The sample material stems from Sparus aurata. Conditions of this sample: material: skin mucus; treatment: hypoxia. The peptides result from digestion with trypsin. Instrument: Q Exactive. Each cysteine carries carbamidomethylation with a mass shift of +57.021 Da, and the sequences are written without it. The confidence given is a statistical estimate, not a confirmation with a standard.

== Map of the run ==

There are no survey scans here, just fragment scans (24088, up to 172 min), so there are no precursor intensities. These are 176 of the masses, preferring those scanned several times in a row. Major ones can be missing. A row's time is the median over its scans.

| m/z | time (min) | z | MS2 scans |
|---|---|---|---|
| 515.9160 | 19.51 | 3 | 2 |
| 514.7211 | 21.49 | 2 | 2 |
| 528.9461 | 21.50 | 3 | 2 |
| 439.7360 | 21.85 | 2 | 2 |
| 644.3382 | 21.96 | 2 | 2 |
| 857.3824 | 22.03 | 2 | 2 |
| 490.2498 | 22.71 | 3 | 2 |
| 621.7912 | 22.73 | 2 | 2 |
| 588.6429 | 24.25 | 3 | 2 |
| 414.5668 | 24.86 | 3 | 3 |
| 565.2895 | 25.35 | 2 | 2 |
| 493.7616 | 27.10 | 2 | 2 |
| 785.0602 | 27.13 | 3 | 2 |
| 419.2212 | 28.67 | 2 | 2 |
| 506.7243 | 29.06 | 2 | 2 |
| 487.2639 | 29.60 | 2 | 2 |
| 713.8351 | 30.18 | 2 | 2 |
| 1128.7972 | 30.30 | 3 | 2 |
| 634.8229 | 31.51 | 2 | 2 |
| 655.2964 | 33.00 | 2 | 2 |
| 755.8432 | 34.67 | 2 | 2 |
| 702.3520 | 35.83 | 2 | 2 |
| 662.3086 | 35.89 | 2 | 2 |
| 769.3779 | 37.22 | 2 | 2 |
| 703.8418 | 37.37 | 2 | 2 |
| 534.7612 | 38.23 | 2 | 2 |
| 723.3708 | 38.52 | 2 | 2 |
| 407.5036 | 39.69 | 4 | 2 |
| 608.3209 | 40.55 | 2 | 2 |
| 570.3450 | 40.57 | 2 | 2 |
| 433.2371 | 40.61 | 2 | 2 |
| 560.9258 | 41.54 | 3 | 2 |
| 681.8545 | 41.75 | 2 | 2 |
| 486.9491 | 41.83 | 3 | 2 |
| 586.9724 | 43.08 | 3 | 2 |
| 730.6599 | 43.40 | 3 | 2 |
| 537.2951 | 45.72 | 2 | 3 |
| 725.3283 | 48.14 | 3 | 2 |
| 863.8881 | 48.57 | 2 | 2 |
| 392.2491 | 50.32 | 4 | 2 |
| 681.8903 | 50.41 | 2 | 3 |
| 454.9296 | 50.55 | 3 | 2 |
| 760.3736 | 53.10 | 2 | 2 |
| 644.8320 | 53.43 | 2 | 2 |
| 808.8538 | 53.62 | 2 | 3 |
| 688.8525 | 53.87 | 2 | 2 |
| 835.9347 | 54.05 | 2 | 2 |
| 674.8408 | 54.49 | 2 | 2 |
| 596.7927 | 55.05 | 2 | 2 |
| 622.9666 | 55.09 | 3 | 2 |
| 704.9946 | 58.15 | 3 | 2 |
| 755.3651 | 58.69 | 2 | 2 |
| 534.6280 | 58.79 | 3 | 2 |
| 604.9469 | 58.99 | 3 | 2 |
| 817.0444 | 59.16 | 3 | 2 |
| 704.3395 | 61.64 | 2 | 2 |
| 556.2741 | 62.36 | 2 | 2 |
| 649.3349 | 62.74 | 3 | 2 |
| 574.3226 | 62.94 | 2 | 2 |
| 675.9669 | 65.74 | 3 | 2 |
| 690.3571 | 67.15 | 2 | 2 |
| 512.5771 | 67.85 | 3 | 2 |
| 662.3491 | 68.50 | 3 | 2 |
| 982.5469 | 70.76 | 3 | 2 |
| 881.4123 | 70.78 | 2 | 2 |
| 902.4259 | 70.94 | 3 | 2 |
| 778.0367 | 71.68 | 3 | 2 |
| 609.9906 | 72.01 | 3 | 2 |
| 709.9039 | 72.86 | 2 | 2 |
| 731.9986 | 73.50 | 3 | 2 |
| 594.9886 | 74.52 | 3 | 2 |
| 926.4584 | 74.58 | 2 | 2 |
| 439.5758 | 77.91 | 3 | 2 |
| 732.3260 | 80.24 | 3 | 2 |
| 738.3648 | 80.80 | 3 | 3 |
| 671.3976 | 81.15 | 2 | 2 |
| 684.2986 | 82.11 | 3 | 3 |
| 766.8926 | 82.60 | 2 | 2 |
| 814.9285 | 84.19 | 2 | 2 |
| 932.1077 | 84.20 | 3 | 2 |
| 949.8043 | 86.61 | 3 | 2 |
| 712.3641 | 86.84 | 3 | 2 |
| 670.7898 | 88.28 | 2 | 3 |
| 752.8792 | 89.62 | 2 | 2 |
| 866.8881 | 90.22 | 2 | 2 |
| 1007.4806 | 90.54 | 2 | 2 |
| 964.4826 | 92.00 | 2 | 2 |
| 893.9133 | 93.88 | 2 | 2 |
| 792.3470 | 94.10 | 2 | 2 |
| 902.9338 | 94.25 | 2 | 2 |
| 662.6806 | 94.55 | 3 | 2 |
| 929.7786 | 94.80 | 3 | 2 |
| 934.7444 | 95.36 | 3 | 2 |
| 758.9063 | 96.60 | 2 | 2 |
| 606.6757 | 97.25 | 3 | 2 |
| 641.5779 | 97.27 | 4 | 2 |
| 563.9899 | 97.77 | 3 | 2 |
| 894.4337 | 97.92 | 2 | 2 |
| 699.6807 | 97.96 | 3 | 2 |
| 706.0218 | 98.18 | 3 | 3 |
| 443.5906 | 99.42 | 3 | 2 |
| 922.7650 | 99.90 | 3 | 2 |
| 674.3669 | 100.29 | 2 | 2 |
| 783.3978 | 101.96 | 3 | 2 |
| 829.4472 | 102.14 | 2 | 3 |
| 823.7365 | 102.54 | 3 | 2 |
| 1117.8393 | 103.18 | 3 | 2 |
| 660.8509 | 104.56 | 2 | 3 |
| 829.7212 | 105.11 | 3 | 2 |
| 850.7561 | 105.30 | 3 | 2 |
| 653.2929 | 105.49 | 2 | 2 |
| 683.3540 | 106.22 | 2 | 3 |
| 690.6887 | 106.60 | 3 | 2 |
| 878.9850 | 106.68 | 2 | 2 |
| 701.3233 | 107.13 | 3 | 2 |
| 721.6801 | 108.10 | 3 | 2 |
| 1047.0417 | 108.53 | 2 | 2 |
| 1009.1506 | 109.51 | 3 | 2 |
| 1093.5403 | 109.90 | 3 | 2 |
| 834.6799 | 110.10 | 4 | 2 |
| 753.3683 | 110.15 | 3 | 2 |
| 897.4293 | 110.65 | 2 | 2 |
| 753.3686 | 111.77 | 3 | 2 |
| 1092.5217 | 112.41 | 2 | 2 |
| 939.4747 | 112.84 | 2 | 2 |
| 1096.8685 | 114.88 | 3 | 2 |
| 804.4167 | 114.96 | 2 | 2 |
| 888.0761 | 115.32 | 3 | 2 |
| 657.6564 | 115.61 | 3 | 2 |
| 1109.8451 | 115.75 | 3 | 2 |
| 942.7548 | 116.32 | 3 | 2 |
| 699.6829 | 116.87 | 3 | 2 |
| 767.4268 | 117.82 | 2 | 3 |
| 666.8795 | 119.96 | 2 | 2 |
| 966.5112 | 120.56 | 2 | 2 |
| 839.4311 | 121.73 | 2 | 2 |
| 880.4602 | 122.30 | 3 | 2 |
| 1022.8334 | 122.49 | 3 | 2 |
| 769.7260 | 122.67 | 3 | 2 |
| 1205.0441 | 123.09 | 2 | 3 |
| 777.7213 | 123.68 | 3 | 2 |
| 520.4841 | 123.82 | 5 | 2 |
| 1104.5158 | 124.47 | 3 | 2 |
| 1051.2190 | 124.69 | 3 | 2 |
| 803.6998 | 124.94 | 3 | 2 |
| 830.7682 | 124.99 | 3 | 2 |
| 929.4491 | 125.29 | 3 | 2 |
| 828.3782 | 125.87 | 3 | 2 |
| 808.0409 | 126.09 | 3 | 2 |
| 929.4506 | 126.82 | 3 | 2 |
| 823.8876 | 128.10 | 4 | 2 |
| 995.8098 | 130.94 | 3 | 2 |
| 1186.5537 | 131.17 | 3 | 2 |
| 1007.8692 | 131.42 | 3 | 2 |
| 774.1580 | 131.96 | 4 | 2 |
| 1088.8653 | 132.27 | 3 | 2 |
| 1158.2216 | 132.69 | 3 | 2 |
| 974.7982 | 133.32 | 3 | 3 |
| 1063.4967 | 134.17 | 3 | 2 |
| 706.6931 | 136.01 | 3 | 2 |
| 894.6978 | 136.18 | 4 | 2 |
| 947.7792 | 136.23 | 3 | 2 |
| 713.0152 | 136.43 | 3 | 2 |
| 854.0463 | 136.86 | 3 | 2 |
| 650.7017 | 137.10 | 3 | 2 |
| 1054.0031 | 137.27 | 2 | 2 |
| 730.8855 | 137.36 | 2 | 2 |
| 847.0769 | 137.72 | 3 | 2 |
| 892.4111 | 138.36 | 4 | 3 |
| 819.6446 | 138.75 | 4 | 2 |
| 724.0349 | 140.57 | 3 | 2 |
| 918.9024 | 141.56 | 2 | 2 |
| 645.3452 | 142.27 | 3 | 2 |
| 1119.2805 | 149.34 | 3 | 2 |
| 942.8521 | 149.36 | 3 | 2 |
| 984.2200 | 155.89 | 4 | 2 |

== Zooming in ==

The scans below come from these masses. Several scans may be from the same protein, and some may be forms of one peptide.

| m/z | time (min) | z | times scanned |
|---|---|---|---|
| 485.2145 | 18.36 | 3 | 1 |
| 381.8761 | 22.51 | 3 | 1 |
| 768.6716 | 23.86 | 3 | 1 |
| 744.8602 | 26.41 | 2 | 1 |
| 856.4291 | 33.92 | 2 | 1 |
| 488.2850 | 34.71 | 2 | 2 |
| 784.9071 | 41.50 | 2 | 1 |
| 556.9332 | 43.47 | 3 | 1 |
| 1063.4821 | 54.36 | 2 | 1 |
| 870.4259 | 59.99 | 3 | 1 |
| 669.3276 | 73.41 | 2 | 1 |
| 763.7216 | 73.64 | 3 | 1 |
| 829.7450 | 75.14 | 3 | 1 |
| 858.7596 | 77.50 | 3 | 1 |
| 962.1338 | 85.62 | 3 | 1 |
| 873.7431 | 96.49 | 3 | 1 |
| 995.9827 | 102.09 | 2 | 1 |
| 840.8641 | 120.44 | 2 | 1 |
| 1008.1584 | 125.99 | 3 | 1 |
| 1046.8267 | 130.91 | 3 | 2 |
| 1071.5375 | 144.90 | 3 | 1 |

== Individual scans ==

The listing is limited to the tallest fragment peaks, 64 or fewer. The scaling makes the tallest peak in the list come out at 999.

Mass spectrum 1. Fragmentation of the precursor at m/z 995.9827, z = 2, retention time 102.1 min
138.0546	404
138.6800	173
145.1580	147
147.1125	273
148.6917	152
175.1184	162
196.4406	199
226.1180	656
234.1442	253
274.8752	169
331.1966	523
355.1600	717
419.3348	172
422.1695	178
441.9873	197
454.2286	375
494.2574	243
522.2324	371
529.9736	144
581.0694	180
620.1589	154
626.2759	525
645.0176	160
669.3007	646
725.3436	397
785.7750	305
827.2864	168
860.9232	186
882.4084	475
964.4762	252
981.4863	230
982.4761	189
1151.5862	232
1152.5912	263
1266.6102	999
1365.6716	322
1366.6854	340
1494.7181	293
Identified fragments:
y1	147.1125
y2	234.1442
y4	522.2324
y5	669.3007
y7	882.4084
y8	981.4863
y10	1151.5862
y11	1266.6102
y12	1365.6716
y13	1494.7181
b6	626.2759
b7	725.3436
int(PQ)	226.1180
int(PQE)	355.1600
int(PQEV)	454.2286
y10 iso1	1152.5912
y12 iso1	1366.6854
Interpretation: VGDPQEVN[Deamidated]GIVNVFCQSK [confident]
Source protein: Fatty acid synthase (FASN, A0A671VHI1)

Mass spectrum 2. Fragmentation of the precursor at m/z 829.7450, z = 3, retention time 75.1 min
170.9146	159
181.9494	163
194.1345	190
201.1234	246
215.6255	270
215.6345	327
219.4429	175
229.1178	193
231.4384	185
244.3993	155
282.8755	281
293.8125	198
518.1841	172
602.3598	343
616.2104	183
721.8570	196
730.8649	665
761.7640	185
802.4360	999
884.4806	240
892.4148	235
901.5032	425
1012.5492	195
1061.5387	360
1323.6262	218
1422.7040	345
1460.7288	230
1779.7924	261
Identified fragments:
y6	602.3598
y8	802.4360
y9	901.5032
y10	1061.5387
b2	229.1178
b8	884.4806
a2	201.1234
Interpretation: VEQ[Deamidated]AVRVTQNNDACVAETLAAAR [leaning] or VEQAVRVTQ[Deamidated]NNDACVAETLAAAR [doubtful] or VEQAVRVTQNN[Deamidated]DACVAETLAAAR [doubtful] or VEQAVRVTQN[Deamidated]NDACVAETLAAAR [doubtful]
Source protein: Selenoprotein J (selenoj, A0A671Y2R8)

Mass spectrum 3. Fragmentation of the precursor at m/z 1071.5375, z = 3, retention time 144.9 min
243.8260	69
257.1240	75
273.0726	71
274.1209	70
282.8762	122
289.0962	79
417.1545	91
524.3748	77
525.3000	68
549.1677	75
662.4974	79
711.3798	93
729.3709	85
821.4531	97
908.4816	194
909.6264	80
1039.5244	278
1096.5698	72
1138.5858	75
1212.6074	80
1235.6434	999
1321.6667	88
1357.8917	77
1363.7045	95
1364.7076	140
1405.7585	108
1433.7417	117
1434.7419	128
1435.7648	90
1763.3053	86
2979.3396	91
Identified fragments:
y7	821.4531
y8	908.4816
y9	1039.5244
y10	1138.5858
y11	1235.6434
y12	1363.7045
y20^2+	1212.6074
b12	1433.7417
int(QQ)	257.1240
int(CL)	274.1209
int(CQ)	289.0962
int(CQQ)	417.1545
y12 iso1	1364.7076
b12 iso1	1434.7419
Interpretation: ITSCLDVLDRFLCQQQPVMSSFVLAER [fairly confident]
Source protein: Fatty acid synthase (FASN, A0A671VHI1)

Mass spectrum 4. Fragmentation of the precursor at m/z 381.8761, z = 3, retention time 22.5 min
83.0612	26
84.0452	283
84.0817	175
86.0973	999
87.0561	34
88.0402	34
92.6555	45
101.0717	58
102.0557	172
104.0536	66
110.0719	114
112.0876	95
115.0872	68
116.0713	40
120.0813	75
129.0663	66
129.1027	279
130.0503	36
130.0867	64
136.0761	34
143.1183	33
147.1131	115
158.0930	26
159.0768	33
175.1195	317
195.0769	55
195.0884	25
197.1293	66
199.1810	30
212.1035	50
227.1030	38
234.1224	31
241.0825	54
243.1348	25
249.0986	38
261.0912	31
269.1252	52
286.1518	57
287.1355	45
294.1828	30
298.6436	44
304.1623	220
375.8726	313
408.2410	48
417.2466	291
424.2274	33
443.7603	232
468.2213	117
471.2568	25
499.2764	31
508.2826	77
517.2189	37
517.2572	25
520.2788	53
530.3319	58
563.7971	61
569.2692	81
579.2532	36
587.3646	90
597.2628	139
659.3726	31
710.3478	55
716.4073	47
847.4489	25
Identified fragments:
y1	175.1195
y2	304.1623
y3	417.2466
y4	530.3319
y5	659.3726
y6^2+	408.2410
y7^2+	443.7603
y8^2+	508.2826
y1-NH3	158.0930
y2-H2O	286.1518
y2-NH3	287.1355
y8-H2O^2+	499.2764
b2-NH3	241.0825
b4-NH3	468.2213
b4-H2O^2+	234.1224
b5-NH3	597.2628
b5-H2O^2+	298.6436
b6-NH3	710.3478
a1	101.0717
precursor-H2O^3+	375.8726
int(EL)	243.1348
Imm-E-H2O	84.0452
Imm-L/I	86.0973
Imm-E	102.0557
Imm-R-NH3	112.0876
Interpretation: QEARELIER [confident]
Source protein: Proteasome subunit beta type-4 (N3, A0A024CHG3)

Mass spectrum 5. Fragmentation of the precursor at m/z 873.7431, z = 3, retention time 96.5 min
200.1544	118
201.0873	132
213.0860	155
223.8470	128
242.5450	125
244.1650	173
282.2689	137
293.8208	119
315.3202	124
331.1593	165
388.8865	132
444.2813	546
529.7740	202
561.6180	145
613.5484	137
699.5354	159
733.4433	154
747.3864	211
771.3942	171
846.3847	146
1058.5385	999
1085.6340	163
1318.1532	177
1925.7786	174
Identified fragments:
y4	444.2813
y7	747.3864
y10	1058.5385
y10^2+	529.7740
b4	331.1593
int(AE)	201.0873
int(PD)	213.0860
Interpretation: TSAAEEDLSEQSAELPDVESSPLSK [tentative]
Source protein: Uncharacterized protein (LOC115573300, A0A671X5H1), if the peptide is right

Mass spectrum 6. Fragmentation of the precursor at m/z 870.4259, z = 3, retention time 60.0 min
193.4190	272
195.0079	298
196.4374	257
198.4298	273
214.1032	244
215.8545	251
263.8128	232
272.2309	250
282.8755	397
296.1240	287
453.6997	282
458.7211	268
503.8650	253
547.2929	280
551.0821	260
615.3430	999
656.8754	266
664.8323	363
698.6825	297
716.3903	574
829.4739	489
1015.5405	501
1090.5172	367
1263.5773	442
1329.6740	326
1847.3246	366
Identified fragments:
y6	615.3430
y7	716.3903
y8	829.4739
y10	1015.5405
y13^2+	664.8323
b12-H2O	1263.5773
Interpretation: EVEEHPISSVSSPSEGEITPNSGLK [tentative]
Source protein: Protein phosphatase 4, regulatory subunit 2a (LOC115585142, A0A671U4F3), if the peptide is right

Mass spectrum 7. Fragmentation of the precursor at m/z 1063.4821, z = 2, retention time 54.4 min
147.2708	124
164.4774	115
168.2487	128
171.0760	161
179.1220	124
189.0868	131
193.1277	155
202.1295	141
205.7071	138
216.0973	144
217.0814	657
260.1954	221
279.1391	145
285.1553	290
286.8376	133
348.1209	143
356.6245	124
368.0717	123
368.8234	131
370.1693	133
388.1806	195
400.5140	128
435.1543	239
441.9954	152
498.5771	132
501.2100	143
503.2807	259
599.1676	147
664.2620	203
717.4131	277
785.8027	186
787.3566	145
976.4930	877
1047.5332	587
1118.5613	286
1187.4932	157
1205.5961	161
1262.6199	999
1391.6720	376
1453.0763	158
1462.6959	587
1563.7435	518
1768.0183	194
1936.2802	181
Identified fragments:
y2	260.1954
y6	717.4131
y9	976.4930
y10	1047.5332
y11	1118.5613
y12	1205.5961
y13	1262.6199
y14	1391.6720
y15	1462.6959
y16	1563.7435
b2	217.0814
b3	348.1209
b4	435.1543
b6	664.2620
a2	189.0868
int(SQ)	216.0973
int(SQTA)	388.1806
Interpretation: SEMSQTAEGSAAGSDNTELLK [confident]
Source protein: General vesicular transport factor p115 (USO1, A0A671WMY0)

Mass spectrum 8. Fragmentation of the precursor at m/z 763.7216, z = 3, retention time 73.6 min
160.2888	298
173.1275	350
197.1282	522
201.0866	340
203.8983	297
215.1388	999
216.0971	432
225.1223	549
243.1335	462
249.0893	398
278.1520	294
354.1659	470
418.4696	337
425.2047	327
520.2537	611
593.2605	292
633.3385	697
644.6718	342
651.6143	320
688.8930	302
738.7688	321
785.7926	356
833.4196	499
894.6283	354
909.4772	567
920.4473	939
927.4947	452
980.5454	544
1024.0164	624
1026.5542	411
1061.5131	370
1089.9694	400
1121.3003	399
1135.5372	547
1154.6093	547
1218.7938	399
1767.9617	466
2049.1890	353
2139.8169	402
Identified fragments:
y2	278.1520
y4	520.2537
y5	633.3385
y7	833.4196
y8	920.4473
y10	1135.5372
y18^2+	1024.0164
b2	243.1335
b8	927.4947
b9	1026.5542
b10	1154.6093
b2-H2O	225.1223
b3-H2O	354.1659
b4-H2O	425.2047
b8-H2O	909.4772
a2	215.1388
int(EA)	201.0866
int(SQ)	216.0971
Interpretation: ELEALRSQVQSQSAEINQMK [fairly confident]
Source protein: General vesicular transport factor p115 (USO1, A0A671WMY0)

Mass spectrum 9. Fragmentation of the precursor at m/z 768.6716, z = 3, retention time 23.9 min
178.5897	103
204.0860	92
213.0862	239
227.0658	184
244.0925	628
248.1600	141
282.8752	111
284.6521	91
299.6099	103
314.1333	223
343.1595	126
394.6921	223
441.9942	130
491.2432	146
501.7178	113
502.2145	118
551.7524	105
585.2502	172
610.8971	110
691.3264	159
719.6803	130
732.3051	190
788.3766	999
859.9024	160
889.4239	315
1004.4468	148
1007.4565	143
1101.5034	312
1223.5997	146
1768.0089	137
Identified fragments:
y2	248.1600
y4	491.2432
y6	691.3264
y7	788.3766
y7^2+	394.6921
y8	889.4239
y9	1004.4468
y10	1101.5034
b2	244.0925
b3	343.1595
b2-NH3	227.0658
int(PD)	213.0862
int(TPD)	314.1333
int(EEKD)	502.2145
Interpretation: DQVEEKDEETPDTPAENETK [fairly confident]
Source protein: Uncharacterized protein (LOC115573300, A0A671X5H1)

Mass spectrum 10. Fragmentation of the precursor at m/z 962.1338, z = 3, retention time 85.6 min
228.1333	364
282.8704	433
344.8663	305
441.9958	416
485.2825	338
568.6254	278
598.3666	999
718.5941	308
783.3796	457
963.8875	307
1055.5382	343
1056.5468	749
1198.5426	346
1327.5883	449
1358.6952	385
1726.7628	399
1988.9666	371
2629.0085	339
Identified fragments:
y7	783.3796
y11	1198.5426
y12	1327.5883
y16	1726.7628
b5	485.2825
b6	598.3666
b13	1358.6952
Interpretation: GRTGLIPSNYVAEQAESVDNPMHEAAK [fairly confident]
Source protein: Osteoclast-stimulating factor 1 (OSTF1, A0A671UW34)

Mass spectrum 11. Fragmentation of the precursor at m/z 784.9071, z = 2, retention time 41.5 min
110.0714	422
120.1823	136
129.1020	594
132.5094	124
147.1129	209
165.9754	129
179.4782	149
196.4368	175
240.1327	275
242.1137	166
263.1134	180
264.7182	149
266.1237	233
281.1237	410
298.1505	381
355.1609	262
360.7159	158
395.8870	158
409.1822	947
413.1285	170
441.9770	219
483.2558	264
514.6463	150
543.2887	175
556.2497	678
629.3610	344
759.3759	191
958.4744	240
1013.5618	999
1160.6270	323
Identified fragments:
y1	147.1129
y5	629.3610
y9	1013.5618
y10	1160.6270
b2	281.1237
b3	409.1822
b4	556.2497
y1-H2O	129.1020
b2-H2O	263.1134
int(HQ)	266.1237
int(PEQ)	355.1609
int(PEQK)	483.2558
Imm-H	110.0714
Interpretation: [Acetyl]-THQFPSLSPEQKK [fairly confident]
Source protein: Fructose-bisphosphate aldolase B (aldob, P53447)

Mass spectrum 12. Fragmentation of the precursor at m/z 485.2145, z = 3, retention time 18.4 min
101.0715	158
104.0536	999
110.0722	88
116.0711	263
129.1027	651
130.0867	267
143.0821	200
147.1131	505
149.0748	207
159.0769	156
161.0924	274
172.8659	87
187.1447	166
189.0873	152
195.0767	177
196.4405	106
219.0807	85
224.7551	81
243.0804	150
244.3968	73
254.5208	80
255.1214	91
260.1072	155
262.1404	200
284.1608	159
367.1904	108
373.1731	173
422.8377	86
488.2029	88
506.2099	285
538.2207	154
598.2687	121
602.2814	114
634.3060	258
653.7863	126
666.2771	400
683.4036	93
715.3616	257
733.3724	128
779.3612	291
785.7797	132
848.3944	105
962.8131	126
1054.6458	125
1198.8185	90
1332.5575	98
Identified fragments:
y1	147.1131
y2	262.1404
y4	506.2099
y5	634.3060
y6	733.3724
y6^2+	367.1904
y7	848.3944
b2	260.1072
y1-H2O	129.1027
y1-NH3	130.0867
y3-H2O	373.1731
y4-H2O	488.2029
y6-H2O	715.3616
b2-NH3	243.0804
int(M[Oxidation]A)	219.0807
Imm-Q	101.0715
Imm-M	104.0536
Interpretation: MQM[Oxidation]AQDVKDEDK [confident]
Source protein: Sulfotransferase (sult6b1, A0A671W982)

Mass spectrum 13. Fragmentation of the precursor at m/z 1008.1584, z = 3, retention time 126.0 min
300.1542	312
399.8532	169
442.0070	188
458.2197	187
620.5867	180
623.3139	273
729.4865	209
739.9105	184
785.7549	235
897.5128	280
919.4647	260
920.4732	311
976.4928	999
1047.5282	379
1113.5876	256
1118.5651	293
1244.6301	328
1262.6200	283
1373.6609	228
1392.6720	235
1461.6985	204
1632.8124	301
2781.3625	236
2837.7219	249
Relative to scan 7, this peptide measures about 896.50 Da heavier. Shared peaks include that scan's y9, y10, y11 and y13. Shifted by that mass: that scan's b2 to 1113.5876 (b10 here), b3 to 1244.6301 (b11 here).
Identified fragments:
y8	919.4647
y9	976.4928
y10	1047.5282
y11	1118.5651
y13	1262.6200
b3	300.1542
b8	897.5128
b10	1113.5876
b11	1244.6301
y14-H2O	1373.6609
int(NTEL)	458.2197
Interpretation: DALINTLRSEMSQTAEGSAAGSDNTELLK [fairly confident]
Source protein: General vesicular transport factor p115 (USO1, A0A671WMY0)

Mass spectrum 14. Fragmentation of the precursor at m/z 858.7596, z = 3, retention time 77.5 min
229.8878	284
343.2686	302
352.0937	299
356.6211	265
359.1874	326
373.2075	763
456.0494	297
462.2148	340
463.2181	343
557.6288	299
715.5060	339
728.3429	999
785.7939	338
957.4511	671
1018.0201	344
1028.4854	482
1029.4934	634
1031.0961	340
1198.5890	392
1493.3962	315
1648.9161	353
Identified fragments:
y3	373.2075
y6	728.3429
y9	957.4511
y10	1028.4854
y12	1198.5890
Interpretation: STGKVDPAFGLESSGIAGTAPEEPEK [tentative]
Source protein: SWI/SNF related, matrix associated, actin dependent regulator of chromatin subfamily c member 2 (smarcc1a, A0A671UVZ3), if the peptide is right

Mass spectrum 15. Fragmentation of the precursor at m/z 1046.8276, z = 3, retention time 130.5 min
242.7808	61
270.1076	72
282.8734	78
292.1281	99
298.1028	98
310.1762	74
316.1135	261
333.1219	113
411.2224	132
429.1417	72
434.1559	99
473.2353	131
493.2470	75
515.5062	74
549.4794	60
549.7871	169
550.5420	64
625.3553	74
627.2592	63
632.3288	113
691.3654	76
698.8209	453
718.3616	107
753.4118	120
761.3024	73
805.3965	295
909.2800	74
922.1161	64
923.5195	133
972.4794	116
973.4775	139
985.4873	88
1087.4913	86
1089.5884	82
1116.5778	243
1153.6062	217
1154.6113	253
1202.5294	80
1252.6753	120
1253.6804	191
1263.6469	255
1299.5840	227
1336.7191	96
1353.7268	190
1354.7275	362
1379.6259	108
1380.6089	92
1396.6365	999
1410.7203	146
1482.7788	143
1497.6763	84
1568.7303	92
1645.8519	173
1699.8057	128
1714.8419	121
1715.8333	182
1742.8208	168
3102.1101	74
Identified fragments:
y2	310.1762
y3	473.2353
y8	972.4794
y9	1087.4913
y10	1202.5294
y11	1299.5840
y12	1396.6365
y12^2+	698.8209
y13	1497.6763
y14	1568.7303
b6	718.3616
b7	805.3965
b10	1116.5778
b11	1263.6469
b11^2+	632.3288
b12	1410.7203
b15	1742.8208
y12-NH3	1379.6259
b9-H2O	985.4873
b9-H2O^2+	493.2470
b10-H2O^2+	549.7871
a15	1714.8419
int(QY)	292.1281
int(CAT)	333.1219
y8 iso1	973.4775
a15 iso1	1715.8333
Interpretation: NGRYNLSPTIFFCATPPDDGNLSQYYK [confident]
Source protein: Sorbitol dehydrogenase (SORD, A0A671VAM2)
Probable co-eluting peptide: EGEMYQTVTEGLQTLYTK, 2+, precursor 1046.00. Ions: b3 316.1135, y3 411.2224, y5 625.3553, y6 753.4118, y8 923.5195, y10 1153.6062, y11 1252.6753, y12 1353.7268

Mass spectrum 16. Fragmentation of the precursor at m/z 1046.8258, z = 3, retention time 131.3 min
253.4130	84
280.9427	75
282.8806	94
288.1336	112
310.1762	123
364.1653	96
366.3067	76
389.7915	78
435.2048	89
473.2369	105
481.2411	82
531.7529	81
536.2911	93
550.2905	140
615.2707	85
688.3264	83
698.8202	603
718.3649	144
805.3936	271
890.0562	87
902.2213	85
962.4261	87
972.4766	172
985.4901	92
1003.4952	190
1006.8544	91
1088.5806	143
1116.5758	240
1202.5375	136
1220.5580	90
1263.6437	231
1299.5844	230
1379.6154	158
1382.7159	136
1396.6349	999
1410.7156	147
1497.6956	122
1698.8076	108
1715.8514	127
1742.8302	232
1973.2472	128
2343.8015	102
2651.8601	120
The same precursor as scan 15. The peaks in common include that scan's y2, y3, y8, y10, y11, y12, y12^2+ and y13.
Identified fragments:
y2	310.1762
y3	473.2369
y5	688.3264
y8	972.4766
y10	1202.5375
y11	1299.5844
y12	1396.6349
y12^2+	698.8202
y13	1497.6956
b6	718.3649
b7	805.3936
b9	1003.4952
b10	1116.5758
b11	1263.6437
b12	1410.7156
b15	1742.8302
y12-NH3	1379.6154
b9-H2O	985.4901
a10	1088.5806
a12	1382.7159
Interpretation: NGRYNLSPTIFFCATPPDDGNLSQYYK [confident]
Source protein: Sorbitol dehydrogenase (SORD, A0A671VAM2)

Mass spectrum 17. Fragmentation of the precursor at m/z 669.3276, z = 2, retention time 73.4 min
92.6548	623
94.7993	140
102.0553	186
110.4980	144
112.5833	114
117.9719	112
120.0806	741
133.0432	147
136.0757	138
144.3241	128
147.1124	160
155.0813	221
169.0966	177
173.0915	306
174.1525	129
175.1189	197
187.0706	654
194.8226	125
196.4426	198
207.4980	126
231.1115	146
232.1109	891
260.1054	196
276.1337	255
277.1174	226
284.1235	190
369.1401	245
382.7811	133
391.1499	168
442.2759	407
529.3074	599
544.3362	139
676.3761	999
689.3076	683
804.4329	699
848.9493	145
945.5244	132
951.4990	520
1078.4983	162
Identified fragments:
y1	175.1189
y4	442.2759
y5	529.3074
y6	676.3761
y7	804.4329
y8	951.4990
b4-H2O	369.1401
a1	102.0553
a2	173.0915
int(PA)	169.0966
int(GE)	187.0706
int(FQ)	276.1337
int(EF)	277.1174
Imm-F	120.0806
Interpretation: EAGEFQFSPAVR [confident]
Source protein: Tyrosine-protein phosphatase non-receptor type 23 (PTPN23, A0A671VJB7)

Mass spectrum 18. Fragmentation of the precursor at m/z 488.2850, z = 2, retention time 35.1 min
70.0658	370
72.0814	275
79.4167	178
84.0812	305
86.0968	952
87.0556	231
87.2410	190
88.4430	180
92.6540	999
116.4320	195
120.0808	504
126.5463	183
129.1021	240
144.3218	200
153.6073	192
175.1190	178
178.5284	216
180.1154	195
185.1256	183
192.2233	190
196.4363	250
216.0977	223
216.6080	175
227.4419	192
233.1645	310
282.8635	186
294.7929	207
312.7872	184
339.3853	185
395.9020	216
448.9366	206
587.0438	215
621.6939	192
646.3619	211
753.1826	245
Identified fragments: none
Interpretation: no peptide assigned

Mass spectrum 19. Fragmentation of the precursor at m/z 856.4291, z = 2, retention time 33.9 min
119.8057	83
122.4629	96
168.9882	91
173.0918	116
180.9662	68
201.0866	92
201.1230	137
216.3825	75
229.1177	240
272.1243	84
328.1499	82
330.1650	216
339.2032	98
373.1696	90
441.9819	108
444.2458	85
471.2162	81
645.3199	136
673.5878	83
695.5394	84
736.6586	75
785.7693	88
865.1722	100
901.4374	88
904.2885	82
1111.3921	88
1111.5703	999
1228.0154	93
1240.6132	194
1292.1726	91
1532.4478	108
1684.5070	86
Identified fragments:
y6	645.3199
y8	901.4374
y10	1111.5703
y11	1240.6132
b2	229.1177
b3	330.1650
a2	201.1230
int(TA)	173.0918
int(AE)	201.0866
int(AAE)	272.1243
int(PLQ)	339.2032
int(ETAA)	373.1696
Interpretation: VETAAEPLQQNTDAPK [fairly confident]
Source protein: Niban apoptosis regulator 1a (niban1a, A0A671URX7)

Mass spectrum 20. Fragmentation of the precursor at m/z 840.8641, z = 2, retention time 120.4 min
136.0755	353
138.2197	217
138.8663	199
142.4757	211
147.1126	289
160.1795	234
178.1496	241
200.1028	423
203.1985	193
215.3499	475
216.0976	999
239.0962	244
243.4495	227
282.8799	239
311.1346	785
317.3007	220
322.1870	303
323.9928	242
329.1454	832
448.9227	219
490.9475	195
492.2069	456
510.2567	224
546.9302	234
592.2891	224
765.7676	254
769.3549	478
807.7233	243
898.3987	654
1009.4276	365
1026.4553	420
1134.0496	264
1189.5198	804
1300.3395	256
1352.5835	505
Identified fragments:
y1	147.1126
y4	510.2567
y6	769.3549
y7	898.3987
y8	1026.4553
y9	1189.5198
y10	1352.5835
b3	329.1454
b4	492.2069
y8-NH3	1009.4276
b3-H2O	311.1346
int(SQ)	216.0976
Imm-Y	136.0755
Interpretation: [Acetyl]-ASQYYQEMQESFK [confident]
Source protein: THO complex subunit 3 (THOC3, A0A671UE84)

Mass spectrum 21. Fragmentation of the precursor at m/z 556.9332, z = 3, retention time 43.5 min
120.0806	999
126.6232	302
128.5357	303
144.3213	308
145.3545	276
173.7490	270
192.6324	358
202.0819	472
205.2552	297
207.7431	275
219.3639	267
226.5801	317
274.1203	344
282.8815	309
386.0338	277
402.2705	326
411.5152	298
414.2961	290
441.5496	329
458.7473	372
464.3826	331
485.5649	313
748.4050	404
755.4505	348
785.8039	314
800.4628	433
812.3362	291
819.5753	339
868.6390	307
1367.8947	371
Identified fragments:
y4	402.2705
y8	748.4050
y10^2+	458.7473
b2	202.0819
Interpretation: SNMGHPEPASGMAALAK [fairly confident]
Source protein: Fatty acid synthase (FASN, A0A671VHI1)

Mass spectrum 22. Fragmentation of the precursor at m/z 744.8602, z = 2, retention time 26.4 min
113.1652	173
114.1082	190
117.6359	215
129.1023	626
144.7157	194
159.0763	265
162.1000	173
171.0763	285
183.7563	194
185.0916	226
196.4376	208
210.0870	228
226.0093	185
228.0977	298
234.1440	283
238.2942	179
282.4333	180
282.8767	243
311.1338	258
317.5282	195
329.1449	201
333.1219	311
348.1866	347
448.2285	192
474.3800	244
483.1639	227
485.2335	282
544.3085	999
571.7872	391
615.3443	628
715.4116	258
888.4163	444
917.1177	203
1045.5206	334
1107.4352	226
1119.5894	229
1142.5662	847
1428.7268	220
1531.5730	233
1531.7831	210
Identified fragments:
y2	234.1440
y4	348.1866
y6	544.3085
y7	615.3443
y11	1045.5206
y12	1142.5662
y12^2+	571.7872
b2	159.0763
y1-H2O	129.1023
b3-H2O	228.0977
b4-H2O	329.1449
Interpretation: ASSTPSEDVAPVGGSK [fairly confident]
Source protein: GRB10 interacting GYF protein 1 (GIGYF1, A0A671UWX5)

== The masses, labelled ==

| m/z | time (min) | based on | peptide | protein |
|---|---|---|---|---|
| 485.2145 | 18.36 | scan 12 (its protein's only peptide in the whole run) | MQM[Oxidation]AQDVKDEDK | sult6b1 (rests on one peptide) |
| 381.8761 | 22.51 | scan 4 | QEARELIER | Proteasome subunit beta type-4 (A0A024CHG3) |
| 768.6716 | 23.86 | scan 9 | DQVEEKDEETPDTPAENETK | Uncharacterized protein (A0A671X5H1) |
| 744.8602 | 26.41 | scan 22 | ASSTPSEDVAPVGGSK | GIGYF1 |
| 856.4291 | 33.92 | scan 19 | VETAAEPLQQNTDAPK | niban1a |
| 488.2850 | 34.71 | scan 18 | unknown | - |
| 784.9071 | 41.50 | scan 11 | [Acetyl]-THQFPSLSPEQKK | aldob |
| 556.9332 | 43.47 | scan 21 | SNMGHPEPASGMAALAK | FASN |
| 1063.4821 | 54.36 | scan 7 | SEMSQTAEGSAAGSDNTELLK | USO1 |
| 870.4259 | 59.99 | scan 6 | EVEEHPISSVSSPSEGEITPNSGLK (uncertain) | Protein phosphatase 4, regulatory subunit 2a (A0A671U4F3), if the peptide is right |
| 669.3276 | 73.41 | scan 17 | EAGEFQFSPAVR | PTPN23 |
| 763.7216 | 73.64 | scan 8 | ELEALRSQVQSQSAEINQMK | USO1 |
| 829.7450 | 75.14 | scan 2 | VEQ[Deamidated]AVRVTQNNDACVAETLAAAR (uncertain) | selenoj |
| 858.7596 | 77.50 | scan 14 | STGKVDPAFGLESSGIAGTAPEEPEK (uncertain) | smarcc1a, if the peptide is right |
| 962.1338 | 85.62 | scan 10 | GRTGLIPSNYVAEQAESVDNPMHEAAK | OSTF1 |
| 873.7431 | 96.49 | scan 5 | TSAAEEDLSEQSAELPDVESSPLSK (uncertain) | Uncharacterized protein (A0A671X5H1), if the peptide is right |
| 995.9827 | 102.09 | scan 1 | VGDPQEVN[Deamidated]GIVNVFCQSK | FASN |
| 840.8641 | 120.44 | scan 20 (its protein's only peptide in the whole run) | [Acetyl]-ASQYYQEMQESFK | THOC3 (rests on one peptide) |
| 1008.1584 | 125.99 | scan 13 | DALINTLRSEMSQTAEGSAAGSDNTELLK | USO1 |
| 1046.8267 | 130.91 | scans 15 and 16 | NGRYNLSPTIFFCATPPDDGNLSQYYK | SORD |
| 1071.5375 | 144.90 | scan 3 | ITSCLDVLDRFLCQQQPVMSSFVLAER | FASN |

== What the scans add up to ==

- Scans 1, 3 and 21: 3 peptides of Fatty acid synthase (FASN, A0A671VHI1). These scans cover residues 299-316, 327-343 and 2097-2123 of its 2513 residues.
- Scans 7, 8 and 13: 3 peptides of General vesicular transport factor p115 (USO1, A0A671WMY0). These scans cover residues 774-822 of its 967 residues.